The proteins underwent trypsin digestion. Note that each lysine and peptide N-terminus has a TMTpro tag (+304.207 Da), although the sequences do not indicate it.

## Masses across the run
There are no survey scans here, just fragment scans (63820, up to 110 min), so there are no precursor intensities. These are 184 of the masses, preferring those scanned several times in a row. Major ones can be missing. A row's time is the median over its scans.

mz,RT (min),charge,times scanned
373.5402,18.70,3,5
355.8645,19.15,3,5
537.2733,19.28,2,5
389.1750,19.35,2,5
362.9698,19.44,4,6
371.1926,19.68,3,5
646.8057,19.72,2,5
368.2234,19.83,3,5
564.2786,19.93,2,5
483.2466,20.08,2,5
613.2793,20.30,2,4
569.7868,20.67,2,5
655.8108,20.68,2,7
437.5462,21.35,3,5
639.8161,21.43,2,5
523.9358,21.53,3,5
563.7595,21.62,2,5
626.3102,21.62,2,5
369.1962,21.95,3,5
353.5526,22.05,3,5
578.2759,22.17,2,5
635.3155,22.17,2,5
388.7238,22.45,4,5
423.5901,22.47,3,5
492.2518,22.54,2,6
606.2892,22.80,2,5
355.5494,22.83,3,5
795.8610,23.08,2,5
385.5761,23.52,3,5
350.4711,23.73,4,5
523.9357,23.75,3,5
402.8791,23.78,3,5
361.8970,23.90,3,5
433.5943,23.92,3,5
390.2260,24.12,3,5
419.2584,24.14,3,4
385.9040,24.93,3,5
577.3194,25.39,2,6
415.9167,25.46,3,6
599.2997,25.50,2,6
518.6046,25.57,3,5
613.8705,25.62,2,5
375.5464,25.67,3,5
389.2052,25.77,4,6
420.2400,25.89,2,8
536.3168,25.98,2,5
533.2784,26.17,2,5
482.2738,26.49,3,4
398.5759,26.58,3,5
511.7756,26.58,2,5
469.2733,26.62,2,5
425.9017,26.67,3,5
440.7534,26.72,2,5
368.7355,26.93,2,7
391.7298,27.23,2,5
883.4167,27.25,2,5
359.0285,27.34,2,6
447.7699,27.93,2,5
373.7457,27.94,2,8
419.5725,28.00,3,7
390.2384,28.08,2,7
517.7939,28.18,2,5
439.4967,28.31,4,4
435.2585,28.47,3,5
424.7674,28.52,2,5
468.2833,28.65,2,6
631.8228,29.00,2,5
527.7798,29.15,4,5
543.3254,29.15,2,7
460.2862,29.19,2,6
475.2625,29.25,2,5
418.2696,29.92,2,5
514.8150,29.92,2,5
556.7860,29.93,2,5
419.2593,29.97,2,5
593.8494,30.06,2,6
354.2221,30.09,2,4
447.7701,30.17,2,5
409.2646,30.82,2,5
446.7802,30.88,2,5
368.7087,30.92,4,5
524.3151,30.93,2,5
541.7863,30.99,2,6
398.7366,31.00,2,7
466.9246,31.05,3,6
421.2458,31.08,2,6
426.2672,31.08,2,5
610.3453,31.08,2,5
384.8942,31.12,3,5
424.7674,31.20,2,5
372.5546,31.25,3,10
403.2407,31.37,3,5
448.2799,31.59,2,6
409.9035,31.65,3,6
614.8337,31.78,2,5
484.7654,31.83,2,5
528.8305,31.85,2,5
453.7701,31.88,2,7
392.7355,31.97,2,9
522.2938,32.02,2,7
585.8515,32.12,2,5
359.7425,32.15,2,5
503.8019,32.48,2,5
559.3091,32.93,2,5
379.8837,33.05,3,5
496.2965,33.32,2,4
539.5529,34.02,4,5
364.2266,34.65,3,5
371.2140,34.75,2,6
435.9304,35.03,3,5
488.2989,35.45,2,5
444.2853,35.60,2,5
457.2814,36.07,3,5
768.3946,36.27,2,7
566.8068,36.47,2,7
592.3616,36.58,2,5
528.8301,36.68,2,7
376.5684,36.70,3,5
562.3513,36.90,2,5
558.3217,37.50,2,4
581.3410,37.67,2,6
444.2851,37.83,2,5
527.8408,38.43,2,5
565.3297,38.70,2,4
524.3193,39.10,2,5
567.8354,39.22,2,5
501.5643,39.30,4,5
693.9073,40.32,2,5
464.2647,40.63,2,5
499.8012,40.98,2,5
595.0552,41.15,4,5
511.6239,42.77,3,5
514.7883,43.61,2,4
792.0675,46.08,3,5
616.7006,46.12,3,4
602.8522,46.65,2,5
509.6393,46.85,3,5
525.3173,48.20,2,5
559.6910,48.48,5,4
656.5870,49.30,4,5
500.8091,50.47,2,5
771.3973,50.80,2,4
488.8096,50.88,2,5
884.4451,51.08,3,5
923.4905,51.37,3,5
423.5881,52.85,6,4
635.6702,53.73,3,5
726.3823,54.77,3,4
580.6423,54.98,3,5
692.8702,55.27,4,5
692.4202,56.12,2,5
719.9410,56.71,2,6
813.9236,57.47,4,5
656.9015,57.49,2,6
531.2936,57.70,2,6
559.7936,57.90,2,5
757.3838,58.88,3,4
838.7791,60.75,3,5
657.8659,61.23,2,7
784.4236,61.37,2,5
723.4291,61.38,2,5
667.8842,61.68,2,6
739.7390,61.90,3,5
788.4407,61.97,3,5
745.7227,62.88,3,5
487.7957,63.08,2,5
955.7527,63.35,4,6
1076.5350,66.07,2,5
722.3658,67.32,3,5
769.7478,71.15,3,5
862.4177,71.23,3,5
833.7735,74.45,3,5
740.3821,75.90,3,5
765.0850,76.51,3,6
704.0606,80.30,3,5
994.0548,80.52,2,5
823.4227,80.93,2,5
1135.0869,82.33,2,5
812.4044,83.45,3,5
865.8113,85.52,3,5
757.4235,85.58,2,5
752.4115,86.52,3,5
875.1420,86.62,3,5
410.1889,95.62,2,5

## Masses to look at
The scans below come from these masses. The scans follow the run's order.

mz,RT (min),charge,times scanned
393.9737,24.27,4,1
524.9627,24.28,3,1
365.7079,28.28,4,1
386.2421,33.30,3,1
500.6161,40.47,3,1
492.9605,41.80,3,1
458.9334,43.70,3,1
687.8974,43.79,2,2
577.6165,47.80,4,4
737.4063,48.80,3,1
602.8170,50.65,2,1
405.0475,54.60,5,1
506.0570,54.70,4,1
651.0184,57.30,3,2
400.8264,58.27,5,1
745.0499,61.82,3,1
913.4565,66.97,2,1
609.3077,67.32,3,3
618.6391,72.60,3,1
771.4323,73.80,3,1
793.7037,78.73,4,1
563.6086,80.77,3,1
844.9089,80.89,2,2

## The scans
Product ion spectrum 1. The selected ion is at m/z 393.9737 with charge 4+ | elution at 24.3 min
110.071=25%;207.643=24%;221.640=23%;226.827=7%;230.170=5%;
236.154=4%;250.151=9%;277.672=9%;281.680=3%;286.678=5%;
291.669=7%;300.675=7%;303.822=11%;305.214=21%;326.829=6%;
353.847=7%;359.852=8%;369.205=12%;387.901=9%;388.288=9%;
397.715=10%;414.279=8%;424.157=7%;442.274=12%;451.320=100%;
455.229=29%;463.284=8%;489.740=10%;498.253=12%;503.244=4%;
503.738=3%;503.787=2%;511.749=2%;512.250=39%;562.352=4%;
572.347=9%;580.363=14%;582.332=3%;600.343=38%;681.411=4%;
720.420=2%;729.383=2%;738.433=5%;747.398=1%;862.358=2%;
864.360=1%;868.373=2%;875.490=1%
Shortlist:
* GTHHGDNVK | 99%
What each peak is: {"110.071": "imm(H)", "291.669": "b3-H2O(2+)", "300.675": "b3(2+)", "303.822": "b6(3+)", "305.214": "tag ion", "369.205": "b4(2+)", "397.715": "b5(2+)", "424.157": "HGDN internal", "451.320": "y1", "455.229": "b6(2+)", "463.284": "b2", "503.244": "b7-H2O(2+)", "503.738": "b7-NH3(2+)", "512.250": "b7(2+)", "572.347": "a3", "582.332": "b3-H2O", "600.343": "b3"}

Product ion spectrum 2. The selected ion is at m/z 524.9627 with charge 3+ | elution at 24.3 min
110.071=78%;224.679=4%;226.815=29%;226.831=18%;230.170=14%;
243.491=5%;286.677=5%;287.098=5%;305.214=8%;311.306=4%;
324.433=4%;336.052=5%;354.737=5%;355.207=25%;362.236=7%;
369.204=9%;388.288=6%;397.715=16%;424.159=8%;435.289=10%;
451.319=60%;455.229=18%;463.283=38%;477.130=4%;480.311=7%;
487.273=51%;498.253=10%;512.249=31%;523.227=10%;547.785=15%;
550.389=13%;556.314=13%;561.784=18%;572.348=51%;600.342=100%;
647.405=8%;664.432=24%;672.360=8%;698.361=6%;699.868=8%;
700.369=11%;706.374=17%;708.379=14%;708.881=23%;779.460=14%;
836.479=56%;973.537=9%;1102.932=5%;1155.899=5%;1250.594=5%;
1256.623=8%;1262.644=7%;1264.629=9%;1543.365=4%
Same neutral mass as scan 1, in a different charge state and at about the same time. The peaks in common include scan 1's b2, b3, b4(2+), b5(2+), b6(2+), b7(2+) and y1.
Shortlist:
* GTHHGDNVK | 99%
What each peak is: {"110.071": "imm(H)", "287.098": "GDN internal", "305.214": "tag ion", "362.236": "b1", "369.204": "b4(2+)", "397.715": "b5(2+)", "424.159": "HGDN internal", "435.289": "a2", "451.319": "y1", "455.229": "b6(2+)", "463.283": "b2", "487.273": "y6(2+)", "512.249": "b7(2+)", "550.389": "y2", "561.784": "b8(2+)", "572.348": "a3", "600.342": "b3", "647.405": "y3-NH3", "664.432": "y3", "779.460": "y4", "836.479": "y5", "973.537": "y6"}

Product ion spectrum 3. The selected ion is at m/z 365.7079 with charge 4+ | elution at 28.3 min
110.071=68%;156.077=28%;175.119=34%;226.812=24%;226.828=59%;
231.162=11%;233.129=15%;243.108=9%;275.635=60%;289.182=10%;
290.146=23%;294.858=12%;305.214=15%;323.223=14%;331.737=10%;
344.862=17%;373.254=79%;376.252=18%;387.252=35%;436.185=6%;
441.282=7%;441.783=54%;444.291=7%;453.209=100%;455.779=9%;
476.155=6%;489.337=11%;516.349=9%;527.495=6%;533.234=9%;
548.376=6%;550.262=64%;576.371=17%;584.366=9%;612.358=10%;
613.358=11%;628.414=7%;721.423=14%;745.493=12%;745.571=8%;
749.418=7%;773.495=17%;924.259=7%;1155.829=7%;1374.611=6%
Shortlist:
* RLAQHPYDR | 99%
What each peak is: {"110.071": "imm(H)", "175.119": "y1", "231.162": "b1(2+)", "275.635": "y4(2+)", "290.146": "y2", "305.214": "tag ion", "323.223": "b3(2+)", "387.252": "b4(2+)", "436.185": "y3-NH3", "453.209": "y3", "455.779": "b5(2+)", "533.234": "y4-NH3", "550.262": "y4", "628.414": "b3-NH3", "773.495": "b4"}

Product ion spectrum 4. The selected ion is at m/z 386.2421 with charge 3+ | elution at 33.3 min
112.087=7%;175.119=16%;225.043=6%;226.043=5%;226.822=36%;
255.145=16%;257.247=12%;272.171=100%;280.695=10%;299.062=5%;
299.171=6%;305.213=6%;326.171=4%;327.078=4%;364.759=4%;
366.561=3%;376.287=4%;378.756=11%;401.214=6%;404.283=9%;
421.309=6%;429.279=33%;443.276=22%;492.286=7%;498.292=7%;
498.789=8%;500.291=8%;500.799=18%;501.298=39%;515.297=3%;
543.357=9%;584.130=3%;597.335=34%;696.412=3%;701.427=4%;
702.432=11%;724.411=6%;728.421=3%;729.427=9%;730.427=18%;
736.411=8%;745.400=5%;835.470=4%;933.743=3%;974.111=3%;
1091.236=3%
Shortlist:
* VRPVQ(+0.98)PR | 99%
What each peak is: {"112.087": "imm(R-NH3)", "175.119": "y1", "255.145": "y2-NH3", "272.171": "y2", "280.695": "b2(2+)", "299.171": "y5(2+)", "305.213": "tag ion", "326.171": "PVQ(+0.98) internal", "376.287": "a1", "378.756": "b4(2+)", "401.214": "y3", "404.283": "b1", "443.276": "b5(2+)", "543.357": "b2-NH3", "597.335": "y5", "736.411": "y6-NH3"}

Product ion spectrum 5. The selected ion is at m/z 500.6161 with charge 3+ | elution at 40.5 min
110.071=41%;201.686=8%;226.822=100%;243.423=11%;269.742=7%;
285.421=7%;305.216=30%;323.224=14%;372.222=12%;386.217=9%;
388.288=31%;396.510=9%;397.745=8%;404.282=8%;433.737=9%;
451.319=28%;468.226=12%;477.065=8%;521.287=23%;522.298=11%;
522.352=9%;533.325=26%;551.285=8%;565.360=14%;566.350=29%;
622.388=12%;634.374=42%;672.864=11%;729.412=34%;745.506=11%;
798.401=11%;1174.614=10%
Shortlist:
* VQ(+0.98)THYDK | 99%
What each peak is: {"110.071": "imm(H)", "305.216": "tag ion", "386.217": "b4(2+)", "404.282": "b1", "433.737": "y4(2+)", "451.319": "y1", "533.325": "b2", "566.350": "y2", "634.374": "b3", "729.412": "y3"}

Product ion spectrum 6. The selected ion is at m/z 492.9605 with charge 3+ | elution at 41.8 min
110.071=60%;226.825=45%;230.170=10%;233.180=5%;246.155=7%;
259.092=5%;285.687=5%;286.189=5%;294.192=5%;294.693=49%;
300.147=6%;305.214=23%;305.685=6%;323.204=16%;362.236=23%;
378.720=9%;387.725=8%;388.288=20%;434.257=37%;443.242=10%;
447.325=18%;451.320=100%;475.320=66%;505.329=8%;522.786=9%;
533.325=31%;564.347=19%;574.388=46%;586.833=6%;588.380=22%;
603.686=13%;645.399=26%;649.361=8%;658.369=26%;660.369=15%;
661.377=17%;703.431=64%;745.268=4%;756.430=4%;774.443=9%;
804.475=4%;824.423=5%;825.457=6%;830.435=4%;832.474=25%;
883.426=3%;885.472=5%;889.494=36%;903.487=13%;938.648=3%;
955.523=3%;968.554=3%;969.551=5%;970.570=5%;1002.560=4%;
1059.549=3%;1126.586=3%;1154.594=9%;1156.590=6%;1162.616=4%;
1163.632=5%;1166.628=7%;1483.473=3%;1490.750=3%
Shortlist:
* GIVEEGHK | 99%
What each peak is: {"110.071": "imm(H)", "259.092": "EE internal", "294.693": "y2(2+)", "305.214": "tag ion", "323.204": "y3(2+)", "362.236": "b1", "378.720": "y4-H2O(2+)", "387.725": "y4(2+)", "443.242": "y5-H2O(2+)", "447.325": "a2", "451.320": "y1", "475.320": "b2", "574.388": "b3", "588.380": "y2", "645.399": "y3", "703.431": "b4", "756.430": "y4-H2O", "774.443": "y4", "804.475": "a5", "832.474": "b5", "885.472": "y5-H2O", "889.494": "b6", "903.487": "y5", "1002.560": "y6"}

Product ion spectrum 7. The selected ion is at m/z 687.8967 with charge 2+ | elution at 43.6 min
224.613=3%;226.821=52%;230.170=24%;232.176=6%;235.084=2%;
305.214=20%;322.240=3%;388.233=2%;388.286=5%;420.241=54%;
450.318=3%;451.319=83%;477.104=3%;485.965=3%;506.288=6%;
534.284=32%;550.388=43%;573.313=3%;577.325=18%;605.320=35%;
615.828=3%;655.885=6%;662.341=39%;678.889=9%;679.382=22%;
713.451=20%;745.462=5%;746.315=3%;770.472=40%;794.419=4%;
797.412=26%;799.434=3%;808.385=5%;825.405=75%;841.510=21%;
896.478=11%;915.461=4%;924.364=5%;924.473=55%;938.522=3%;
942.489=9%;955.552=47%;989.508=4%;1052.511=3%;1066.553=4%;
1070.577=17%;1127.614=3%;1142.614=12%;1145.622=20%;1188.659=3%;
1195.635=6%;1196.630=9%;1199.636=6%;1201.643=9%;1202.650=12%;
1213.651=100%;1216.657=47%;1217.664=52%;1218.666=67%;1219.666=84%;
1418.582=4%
Shortlist:
* DNAGYVK | 99%
What each peak is: {"305.214": "tag ion", "420.241": "b1", "451.319": "y1", "506.288": "a2", "534.284": "b2", "550.388": "y2", "577.325": "a3", "605.320": "b3", "662.341": "b4", "678.889": "precursor-H2O(2+)", "679.382": "precursor-NH3(2+)", "713.451": "y3", "770.472": "y4", "797.412": "a5", "808.385": "b5-NH3", "825.405": "b5", "841.510": "y5", "896.478": "a6", "924.473": "b6", "938.522": "y6-NH3", "955.552": "y6"}

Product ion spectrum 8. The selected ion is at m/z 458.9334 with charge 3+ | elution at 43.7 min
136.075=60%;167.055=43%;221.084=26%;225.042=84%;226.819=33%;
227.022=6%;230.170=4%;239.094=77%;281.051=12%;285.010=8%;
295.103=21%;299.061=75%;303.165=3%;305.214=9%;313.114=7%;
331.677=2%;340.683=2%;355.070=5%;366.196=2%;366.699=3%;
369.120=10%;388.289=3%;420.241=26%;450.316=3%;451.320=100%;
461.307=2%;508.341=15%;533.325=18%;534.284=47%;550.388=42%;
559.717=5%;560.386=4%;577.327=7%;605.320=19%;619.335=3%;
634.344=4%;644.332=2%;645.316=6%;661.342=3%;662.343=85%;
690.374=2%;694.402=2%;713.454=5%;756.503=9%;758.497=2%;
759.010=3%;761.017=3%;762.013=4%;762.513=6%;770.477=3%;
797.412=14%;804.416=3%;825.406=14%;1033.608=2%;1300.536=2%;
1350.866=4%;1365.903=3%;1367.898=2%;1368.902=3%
The same neutral mass as scan 7, in a different charge state and at about the same time. Shared peaks include that scan's b2, b3, b4, b5, y1, y2, y3 and y4.
Shortlist:
* DNAGYVK | 99%
What each peak is: {"136.075": "imm(Y)", "305.214": "tag ion", "420.241": "b1", "451.320": "y1", "534.284": "b2", "550.388": "y2", "577.327": "a3", "605.320": "b3", "634.344": "a4", "644.332": "b4-H2O", "645.316": "b4-NH3", "662.343": "b4", "713.454": "y3", "770.477": "y4", "797.412": "a5", "825.406": "b5"}

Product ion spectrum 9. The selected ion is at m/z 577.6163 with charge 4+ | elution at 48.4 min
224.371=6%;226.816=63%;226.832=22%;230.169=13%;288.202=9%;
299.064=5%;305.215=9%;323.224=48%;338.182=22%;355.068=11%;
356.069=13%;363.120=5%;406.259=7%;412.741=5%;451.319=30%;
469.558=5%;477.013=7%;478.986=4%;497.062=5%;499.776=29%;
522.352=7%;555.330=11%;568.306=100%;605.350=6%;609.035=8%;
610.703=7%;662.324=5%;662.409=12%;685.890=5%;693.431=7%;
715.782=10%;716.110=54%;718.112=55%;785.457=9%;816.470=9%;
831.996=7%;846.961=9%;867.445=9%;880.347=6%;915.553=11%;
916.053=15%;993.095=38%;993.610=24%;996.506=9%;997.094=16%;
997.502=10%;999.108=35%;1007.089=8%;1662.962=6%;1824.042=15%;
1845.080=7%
Shortlist: no peptide assigned

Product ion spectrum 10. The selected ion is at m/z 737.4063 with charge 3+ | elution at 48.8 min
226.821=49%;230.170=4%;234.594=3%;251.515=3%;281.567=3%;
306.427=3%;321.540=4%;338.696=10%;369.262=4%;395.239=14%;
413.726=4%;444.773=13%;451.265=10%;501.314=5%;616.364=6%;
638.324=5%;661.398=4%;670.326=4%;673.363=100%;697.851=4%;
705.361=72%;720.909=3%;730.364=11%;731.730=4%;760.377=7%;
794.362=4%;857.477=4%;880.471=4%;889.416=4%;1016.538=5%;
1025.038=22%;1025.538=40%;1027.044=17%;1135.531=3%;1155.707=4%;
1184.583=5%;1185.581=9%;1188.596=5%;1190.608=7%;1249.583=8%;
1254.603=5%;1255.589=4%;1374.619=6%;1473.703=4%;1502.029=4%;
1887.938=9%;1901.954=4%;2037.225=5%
Shortlist:
* KVGAEVEEGHDYIR | 90%
What each peak is: {"369.262": "b1(2+)", "451.265": "y3", "661.398": "b7(2+)", "731.730": "precursor-NH3(3+)", "760.377": "y6", "880.471": "b11(2+)", "889.416": "y7", "1374.619": "y12", "1473.703": "y13"}

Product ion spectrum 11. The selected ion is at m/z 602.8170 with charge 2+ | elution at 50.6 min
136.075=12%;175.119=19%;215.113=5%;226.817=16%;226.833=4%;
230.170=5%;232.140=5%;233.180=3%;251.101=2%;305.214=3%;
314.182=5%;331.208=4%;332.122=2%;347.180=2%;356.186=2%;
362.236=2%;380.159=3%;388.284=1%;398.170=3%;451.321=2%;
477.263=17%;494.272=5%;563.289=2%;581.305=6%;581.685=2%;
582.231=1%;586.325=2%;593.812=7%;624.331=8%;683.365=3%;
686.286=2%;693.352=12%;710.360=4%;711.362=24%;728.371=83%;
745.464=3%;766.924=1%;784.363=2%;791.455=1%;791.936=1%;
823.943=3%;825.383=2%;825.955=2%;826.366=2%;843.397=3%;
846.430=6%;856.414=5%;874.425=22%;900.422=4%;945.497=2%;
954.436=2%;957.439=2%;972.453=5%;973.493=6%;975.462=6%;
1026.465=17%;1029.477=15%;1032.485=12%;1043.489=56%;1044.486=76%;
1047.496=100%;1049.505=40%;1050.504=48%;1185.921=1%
Shortlist:
* GDFSYVGR | 99%
What each peak is: {"136.075": "imm(Y)", "175.119": "y1", "215.113": "y2-NH3", "232.140": "y2", "305.214": "tag ion", "314.182": "y3-NH3", "331.208": "y3", "362.236": "b1", "380.159": "FSY-H2O internal", "398.170": "FSY internal", "477.263": "b2", "494.272": "y4", "563.289": "y5-H2O", "581.305": "y5", "593.812": "precursor-H2O(2+)", "624.331": "b3", "683.365": "a4", "693.352": "b4-H2O", "710.360": "y6-H2O", "711.362": "b4", "728.371": "y6", "825.383": "y7-H2O", "826.366": "y7-NH3", "843.397": "y7", "846.430": "a5", "856.414": "b5-H2O", "874.425": "b5", "945.497": "a6", "973.493": "b6"}

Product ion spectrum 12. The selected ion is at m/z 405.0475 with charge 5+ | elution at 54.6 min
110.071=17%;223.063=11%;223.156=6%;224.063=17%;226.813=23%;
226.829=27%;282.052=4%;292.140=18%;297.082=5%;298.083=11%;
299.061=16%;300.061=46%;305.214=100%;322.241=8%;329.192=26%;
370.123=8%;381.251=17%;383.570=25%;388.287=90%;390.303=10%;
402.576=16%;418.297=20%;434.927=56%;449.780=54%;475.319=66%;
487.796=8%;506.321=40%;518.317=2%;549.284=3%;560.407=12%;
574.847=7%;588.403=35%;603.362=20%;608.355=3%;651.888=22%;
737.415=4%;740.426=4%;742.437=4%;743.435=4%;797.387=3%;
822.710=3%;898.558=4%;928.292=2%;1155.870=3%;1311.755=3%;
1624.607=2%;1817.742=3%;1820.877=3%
Shortlist:
* IGIMPGHIHKPGR | 99%
What each peak is: {"110.071": "imm(H)", "292.140": "PGH internal", "305.214": "tag ion", "329.192": "y3", "381.251": "y4(2+)", "383.570": "y7(3+)", "390.303": "a1", "402.576": "y8(3+)", "418.297": "b1", "434.927": "y9(3+)", "449.780": "y5(2+)", "475.319": "b2", "506.321": "y6(2+)", "560.407": "a3", "574.847": "y7(2+)", "588.403": "b3", "603.362": "y8(2+)", "651.888": "y9(2+)", "898.558": "y5"}

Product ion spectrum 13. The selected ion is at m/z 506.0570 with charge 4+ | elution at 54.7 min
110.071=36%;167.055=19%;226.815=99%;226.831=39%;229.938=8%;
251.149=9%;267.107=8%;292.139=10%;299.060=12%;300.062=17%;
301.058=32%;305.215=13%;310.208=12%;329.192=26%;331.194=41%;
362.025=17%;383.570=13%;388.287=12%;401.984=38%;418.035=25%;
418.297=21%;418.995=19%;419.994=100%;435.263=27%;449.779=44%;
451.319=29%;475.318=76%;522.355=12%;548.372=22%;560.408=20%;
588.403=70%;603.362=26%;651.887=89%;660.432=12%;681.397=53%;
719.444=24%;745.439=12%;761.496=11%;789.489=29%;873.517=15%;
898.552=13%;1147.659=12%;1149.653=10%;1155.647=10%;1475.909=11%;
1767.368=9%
The same neutral mass as scan 12, in a different charge state and at about the same time. The peaks in common include that scan's b2, b3, y3, y5, y5(2+), y7(3+), y8(2+) and y9(2+).
Shortlist:
* IGIMPGHIHKPGR | 99%
What each peak is: {"110.071": "imm(H)", "292.139": "PGH internal", "305.215": "tag ion", "329.192": "y3", "383.570": "y7(3+)", "418.297": "b1", "449.779": "y5(2+)", "475.318": "b2", "560.408": "a3", "588.403": "b3", "603.362": "y8(2+)", "651.887": "y9(2+)", "719.444": "b4", "761.496": "y4", "873.517": "b6", "898.552": "y5"}

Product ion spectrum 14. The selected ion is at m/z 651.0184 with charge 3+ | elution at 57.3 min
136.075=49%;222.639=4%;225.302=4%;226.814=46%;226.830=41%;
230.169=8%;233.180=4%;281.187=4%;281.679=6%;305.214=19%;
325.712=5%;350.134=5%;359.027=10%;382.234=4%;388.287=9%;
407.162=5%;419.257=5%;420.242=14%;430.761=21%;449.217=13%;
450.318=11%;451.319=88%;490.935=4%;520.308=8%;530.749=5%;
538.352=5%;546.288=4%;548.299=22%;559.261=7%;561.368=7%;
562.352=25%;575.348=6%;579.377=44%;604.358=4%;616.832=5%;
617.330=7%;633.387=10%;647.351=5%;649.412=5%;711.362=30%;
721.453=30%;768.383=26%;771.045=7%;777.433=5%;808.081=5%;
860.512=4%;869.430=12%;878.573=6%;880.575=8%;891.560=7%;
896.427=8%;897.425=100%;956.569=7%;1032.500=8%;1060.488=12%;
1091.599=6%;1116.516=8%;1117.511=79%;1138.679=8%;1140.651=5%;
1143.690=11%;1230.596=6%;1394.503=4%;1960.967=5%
Shortlist:
* NEYGEYGLAAQK | 99%
What each peak is: {"136.075": "imm(Y)", "281.679": "y2-NH3(2+)", "305.214": "tag ion", "325.712": "y3(2+)", "350.134": "EYG internal", "419.257": "b1", "451.319": "y1", "520.308": "a2", "548.299": "b2", "561.368": "y2-H2O", "562.352": "y2-NH3", "579.377": "y2", "633.387": "y3-NH3", "711.362": "b3", "721.453": "y4", "768.383": "b4", "869.430": "a5", "891.560": "y6", "897.425": "b5", "1032.500": "a6", "1060.488": "b6", "1117.511": "b7", "1230.596": "b8"}

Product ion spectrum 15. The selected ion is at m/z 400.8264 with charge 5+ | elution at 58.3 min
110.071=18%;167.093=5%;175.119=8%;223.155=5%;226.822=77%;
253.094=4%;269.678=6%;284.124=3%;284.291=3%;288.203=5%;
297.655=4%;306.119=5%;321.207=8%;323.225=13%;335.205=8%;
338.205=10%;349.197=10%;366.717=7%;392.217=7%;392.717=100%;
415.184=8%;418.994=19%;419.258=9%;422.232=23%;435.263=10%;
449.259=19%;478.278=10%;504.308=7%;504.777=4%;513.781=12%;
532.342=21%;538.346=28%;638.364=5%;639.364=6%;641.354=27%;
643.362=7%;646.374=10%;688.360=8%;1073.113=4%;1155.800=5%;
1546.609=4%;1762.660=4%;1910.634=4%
Shortlist:
* NLHDIELEGHHLIR | 99%
What each peak is: {"110.071": "imm(H)", "175.119": "y1", "253.094": "HD internal", "269.678": "y4(2+)", "288.203": "y2", "335.205": "b3(2+)", "338.205": "y5(2+)", "366.717": "y6(2+)", "392.717": "b4(2+)", "419.258": "b1", "422.232": "y7-H2O(2+)", "449.259": "b5(2+)", "504.777": "b6-H2O(2+)", "513.781": "b6(2+)", "532.342": "b2", "538.346": "y4"}

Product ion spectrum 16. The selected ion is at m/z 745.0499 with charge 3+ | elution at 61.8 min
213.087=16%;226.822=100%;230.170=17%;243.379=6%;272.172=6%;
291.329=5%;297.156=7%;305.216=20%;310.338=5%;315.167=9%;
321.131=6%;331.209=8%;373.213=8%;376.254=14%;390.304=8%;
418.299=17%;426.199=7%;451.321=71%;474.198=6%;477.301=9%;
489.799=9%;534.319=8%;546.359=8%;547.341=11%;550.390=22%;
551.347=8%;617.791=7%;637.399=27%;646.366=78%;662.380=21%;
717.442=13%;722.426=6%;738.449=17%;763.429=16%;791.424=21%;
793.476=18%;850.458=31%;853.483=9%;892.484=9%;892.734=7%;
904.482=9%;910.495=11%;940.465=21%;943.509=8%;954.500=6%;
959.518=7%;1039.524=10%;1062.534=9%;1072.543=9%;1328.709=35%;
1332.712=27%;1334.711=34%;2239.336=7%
Shortlist:
* ATGQTSPDFNGDTWK | 99%
What each peak is: {"305.216": "tag ion", "376.254": "b1", "451.321": "y1", "474.198": "PDFN internal", "477.301": "b2", "534.319": "b3", "637.399": "y2", "662.380": "b4", "738.449": "y3", "763.429": "b5", "850.458": "b6", "853.483": "y4", "892.484": "y5-H2O", "910.495": "y5", "1062.534": "b8"}

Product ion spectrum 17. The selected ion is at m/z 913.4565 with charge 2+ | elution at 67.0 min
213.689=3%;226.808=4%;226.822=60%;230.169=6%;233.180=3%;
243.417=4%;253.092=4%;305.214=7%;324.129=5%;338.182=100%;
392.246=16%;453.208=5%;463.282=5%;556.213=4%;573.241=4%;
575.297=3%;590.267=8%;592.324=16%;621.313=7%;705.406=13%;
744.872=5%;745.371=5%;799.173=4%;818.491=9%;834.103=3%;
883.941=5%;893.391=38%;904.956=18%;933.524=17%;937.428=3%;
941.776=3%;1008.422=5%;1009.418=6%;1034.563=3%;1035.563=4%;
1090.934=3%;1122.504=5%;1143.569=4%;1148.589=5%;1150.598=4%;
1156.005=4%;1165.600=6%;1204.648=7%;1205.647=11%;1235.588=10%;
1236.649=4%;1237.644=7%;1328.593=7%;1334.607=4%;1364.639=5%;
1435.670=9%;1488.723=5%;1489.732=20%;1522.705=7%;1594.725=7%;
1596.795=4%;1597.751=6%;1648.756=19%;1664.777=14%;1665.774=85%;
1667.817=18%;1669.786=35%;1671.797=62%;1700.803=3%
Shortlist:
* SAELLDTMAHDYR | 99%
What each peak is: {"305.214": "tag ion", "324.129": "AHD internal", "338.182": "y2", "392.246": "b1", "453.208": "y3", "463.282": "b2", "573.241": "y4-NH3", "590.267": "y4", "592.324": "b3", "705.406": "b4", "744.872": "b11(2+)", "745.371": "b11(2+)+i", "818.491": "b5", "893.391": "y7", "933.524": "b6", "1008.422": "y8", "1009.418": "y8+i", "1034.563": "b7", "1035.563": "b7+i", "1165.600": "b8", "1236.649": "b9", "1488.723": "b11"}

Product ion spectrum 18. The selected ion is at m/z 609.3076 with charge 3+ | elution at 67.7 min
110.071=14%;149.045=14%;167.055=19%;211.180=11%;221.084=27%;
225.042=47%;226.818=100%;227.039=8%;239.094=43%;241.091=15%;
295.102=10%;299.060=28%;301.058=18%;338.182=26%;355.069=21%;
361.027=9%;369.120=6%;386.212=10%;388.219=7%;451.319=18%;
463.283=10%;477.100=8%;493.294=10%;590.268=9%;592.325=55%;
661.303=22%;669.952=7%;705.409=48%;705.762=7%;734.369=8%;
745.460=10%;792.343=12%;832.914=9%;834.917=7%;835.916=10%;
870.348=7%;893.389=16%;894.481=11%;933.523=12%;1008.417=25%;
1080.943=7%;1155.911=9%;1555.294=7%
Same neutral mass as scan 17, in a different charge state. The peaks in common include scan 17's b2, b3, b4, b6, y2, y4, y7 and y8.
Shortlist:
* SAELLDTMAHDYR | 99%
What each peak is: {"110.071": "imm(H)", "338.182": "y2", "463.283": "b2", "590.268": "y4", "592.325": "b3", "661.303": "y5", "705.409": "b4", "792.343": "y6", "893.389": "y7", "933.523": "b6", "1008.417": "y8"}

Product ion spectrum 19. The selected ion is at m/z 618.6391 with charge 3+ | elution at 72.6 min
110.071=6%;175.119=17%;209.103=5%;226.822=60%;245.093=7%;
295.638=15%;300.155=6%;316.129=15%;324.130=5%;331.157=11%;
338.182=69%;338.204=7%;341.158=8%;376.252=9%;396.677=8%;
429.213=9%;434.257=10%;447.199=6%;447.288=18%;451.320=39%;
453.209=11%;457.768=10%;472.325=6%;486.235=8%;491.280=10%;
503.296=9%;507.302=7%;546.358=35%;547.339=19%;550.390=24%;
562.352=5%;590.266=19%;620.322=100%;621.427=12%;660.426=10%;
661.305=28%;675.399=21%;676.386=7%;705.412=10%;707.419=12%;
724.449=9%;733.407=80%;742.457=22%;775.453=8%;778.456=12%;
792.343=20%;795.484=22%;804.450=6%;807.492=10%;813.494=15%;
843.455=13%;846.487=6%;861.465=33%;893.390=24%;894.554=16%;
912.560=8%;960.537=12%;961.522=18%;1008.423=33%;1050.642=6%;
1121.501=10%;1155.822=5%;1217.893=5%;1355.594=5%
Relative to scan 18, the neutral mass is about 27.99 Da heavier. The peaks in common include that scan's y2, y4, y5, y6, y7 and y8. Moved by the same mass: that scan's b2 to 491.280, b3 to 620.322, b4 to 733.407, b6 to 961.522.
Shortlist:
* S(+27.99)AELLDTMAHDYR | 85%
What each peak is: {"110.071": "imm(H)", "175.119": "y1", "209.103": "AH internal", "295.638": "y4(2+)", "324.130": "AHD internal", "331.157": "y5(2+)", "338.182": "y2", "396.677": "y6(2+)", "447.199": "y7(2+)", "453.209": "y3", "491.280": "b2", "590.266": "y4", "620.322": "b3", "661.305": "y5", "705.412": "a4", "733.407": "b4", "792.343": "y6", "846.487": "b5", "893.390": "y7", "961.522": "b6", "1008.423": "y8", "1121.501": "y9"}

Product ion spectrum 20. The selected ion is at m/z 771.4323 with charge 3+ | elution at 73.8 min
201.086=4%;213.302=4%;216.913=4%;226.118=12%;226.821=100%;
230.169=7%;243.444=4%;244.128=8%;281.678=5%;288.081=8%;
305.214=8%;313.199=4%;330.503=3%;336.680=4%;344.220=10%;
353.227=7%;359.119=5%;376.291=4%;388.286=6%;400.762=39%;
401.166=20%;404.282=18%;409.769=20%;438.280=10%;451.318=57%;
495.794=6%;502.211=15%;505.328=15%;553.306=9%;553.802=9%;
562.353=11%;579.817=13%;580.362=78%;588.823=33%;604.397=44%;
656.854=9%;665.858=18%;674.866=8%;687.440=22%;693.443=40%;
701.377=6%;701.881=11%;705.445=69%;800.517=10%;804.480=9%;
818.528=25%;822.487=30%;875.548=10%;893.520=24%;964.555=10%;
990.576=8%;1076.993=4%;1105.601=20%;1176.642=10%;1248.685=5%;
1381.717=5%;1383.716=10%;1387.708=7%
Shortlist:
* VTVTIGDDAATAAEIEK | 99%
What each peak is: {"201.086": "AE internal", "226.118": "AAT-H2O internal", "244.128": "AAT internal", "281.678": "y2-H2O(2+)", "288.081": "GDD internal", "305.214": "tag ion", "359.119": "GDDA internal", "401.166": "IGDD internal", "404.282": "b1", "451.318": "y1", "505.328": "b2", "562.353": "y2-H2O", "580.362": "y2", "604.397": "b3", "687.440": "b4-H2O", "693.443": "y3", "705.445": "b4", "800.517": "b5-H2O", "804.480": "y4-H2O", "818.528": "b5", "822.487": "y4", "875.548": "b6", "893.520": "y5", "964.555": "y6", "990.576": "b7", "1105.601": "b8", "1176.642": "b9"}

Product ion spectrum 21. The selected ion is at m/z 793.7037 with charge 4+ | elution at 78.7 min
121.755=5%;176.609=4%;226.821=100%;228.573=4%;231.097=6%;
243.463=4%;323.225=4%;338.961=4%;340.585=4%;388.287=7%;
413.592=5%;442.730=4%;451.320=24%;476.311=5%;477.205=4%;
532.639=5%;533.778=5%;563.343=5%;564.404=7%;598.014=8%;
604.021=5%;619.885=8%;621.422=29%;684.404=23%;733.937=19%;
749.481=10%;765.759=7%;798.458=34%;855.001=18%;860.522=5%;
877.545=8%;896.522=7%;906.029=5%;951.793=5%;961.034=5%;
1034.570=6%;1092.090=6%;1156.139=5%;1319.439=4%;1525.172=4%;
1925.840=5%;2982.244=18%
Shortlist:
* VKDSSLEVELTEENIQQGLK | 99%
What each peak is: {"231.097": "TE internal", "451.320": "y1", "476.311": "b3(2+)", "563.343": "b5(2+)", "564.404": "y2", "619.885": "b6(2+)", "621.422": "y3", "684.404": "b7(2+)", "733.937": "b8(2+)", "749.481": "y4", "798.458": "b9(2+)", "855.001": "b10(2+)", "860.522": "y5-NH3", "877.545": "y5", "896.522": "b11-H2O(2+)", "961.034": "b12-H2O(2+)", "1034.570": "b13(2+)"}

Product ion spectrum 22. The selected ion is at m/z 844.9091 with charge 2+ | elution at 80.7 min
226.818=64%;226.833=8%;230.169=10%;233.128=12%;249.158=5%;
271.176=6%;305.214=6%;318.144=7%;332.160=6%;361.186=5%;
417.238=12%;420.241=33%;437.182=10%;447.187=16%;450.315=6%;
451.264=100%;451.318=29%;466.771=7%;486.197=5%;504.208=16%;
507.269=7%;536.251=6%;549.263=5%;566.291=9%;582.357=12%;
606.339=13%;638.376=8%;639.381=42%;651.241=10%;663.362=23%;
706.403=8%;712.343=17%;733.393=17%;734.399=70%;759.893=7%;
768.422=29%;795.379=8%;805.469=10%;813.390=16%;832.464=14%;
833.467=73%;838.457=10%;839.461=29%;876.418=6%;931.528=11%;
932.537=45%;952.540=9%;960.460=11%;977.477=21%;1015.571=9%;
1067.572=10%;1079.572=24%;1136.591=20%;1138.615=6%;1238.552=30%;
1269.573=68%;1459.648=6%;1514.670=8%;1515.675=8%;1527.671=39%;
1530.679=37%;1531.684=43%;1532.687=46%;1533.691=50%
Shortlist:
* DYETFYDYLR | 99%
What each peak is: {"271.176": "y2-NH3", "305.214": "tag ion", "420.241": "b1", "451.264": "y3", "549.263": "y4-NH3", "566.291": "y4", "712.343": "b3", "795.379": "b4-H2O", "813.390": "b4", "876.418": "y6", "960.460": "b5", "977.477": "y7", "1238.552": "b7", "1269.573": "y9"}
Further peaks fit a co-eluting peptide: DSVGAVVM(+15.99)GPYADLAEGMK (3+, m/z 845.44): y1 451.318, b2 507.269, y2 582.357, b3 606.339, y3 639.381, b4 663.362, b5 734.399, y4 768.422, b6 833.467, y5 839.461, b7 932.537, y6 952.540, y7 1067.572, b8 1079.572, b9 1136.591

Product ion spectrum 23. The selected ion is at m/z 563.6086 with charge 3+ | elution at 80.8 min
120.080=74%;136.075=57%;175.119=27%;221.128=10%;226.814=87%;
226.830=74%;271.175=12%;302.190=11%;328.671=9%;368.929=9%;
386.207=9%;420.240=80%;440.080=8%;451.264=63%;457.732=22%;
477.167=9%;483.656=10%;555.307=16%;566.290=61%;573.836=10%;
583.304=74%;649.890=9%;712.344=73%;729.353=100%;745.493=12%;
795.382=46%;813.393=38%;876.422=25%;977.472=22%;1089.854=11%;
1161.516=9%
Same neutral mass as scan 22, at another charge and at about the same time. Recurring here: scan 22's b1, b3, b4, y3, y4, y6 and y7.
Shortlist:
* DYETFYDYLR | 99%
What each peak is: {"120.080": "imm(F)", "136.075": "imm(Y)", "175.119": "y1", "271.175": "y2-NH3", "420.240": "b1", "451.264": "y3", "555.307": "a2", "566.290": "y4", "583.304": "b2", "712.344": "b3", "729.353": "y5", "795.382": "b4-H2O", "813.393": "b4", "876.422": "y6", "977.472": "y7"}

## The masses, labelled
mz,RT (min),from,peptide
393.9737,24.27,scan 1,GTHHGDNVK
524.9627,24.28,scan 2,GTHHGDNVK
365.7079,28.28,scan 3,RLAQHPYDR
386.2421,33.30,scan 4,VRPVQ(+0.98)PR
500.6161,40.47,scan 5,VQ(+0.98)THYDK
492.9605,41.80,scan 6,GIVEEGHK
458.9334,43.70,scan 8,DNAGYVK
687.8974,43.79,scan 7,DNAGYVK
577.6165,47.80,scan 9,unknown
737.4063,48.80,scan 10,KVGAEVEEGHDYIR
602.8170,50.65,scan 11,GDFSYVGR
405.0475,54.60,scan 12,IGIMPGHIHKPGR
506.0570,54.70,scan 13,IGIMPGHIHKPGR
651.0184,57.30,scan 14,NEYGEYGLAAQK
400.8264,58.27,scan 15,NLHDIELEGHHLIR
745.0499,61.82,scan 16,ATGQTSPDFNGDTWK
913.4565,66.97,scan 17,SAELLDTMAHDYR
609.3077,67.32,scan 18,SAELLDTMAHDYR
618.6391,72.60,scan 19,S(+27.99)AELLDTMAHDYR
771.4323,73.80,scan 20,VTVTIGDDAATAAEIEK
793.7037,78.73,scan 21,VKDSSLEVELTEENIQQGLK
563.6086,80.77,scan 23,DYETFYDYLR
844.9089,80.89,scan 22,DYETFYDYLR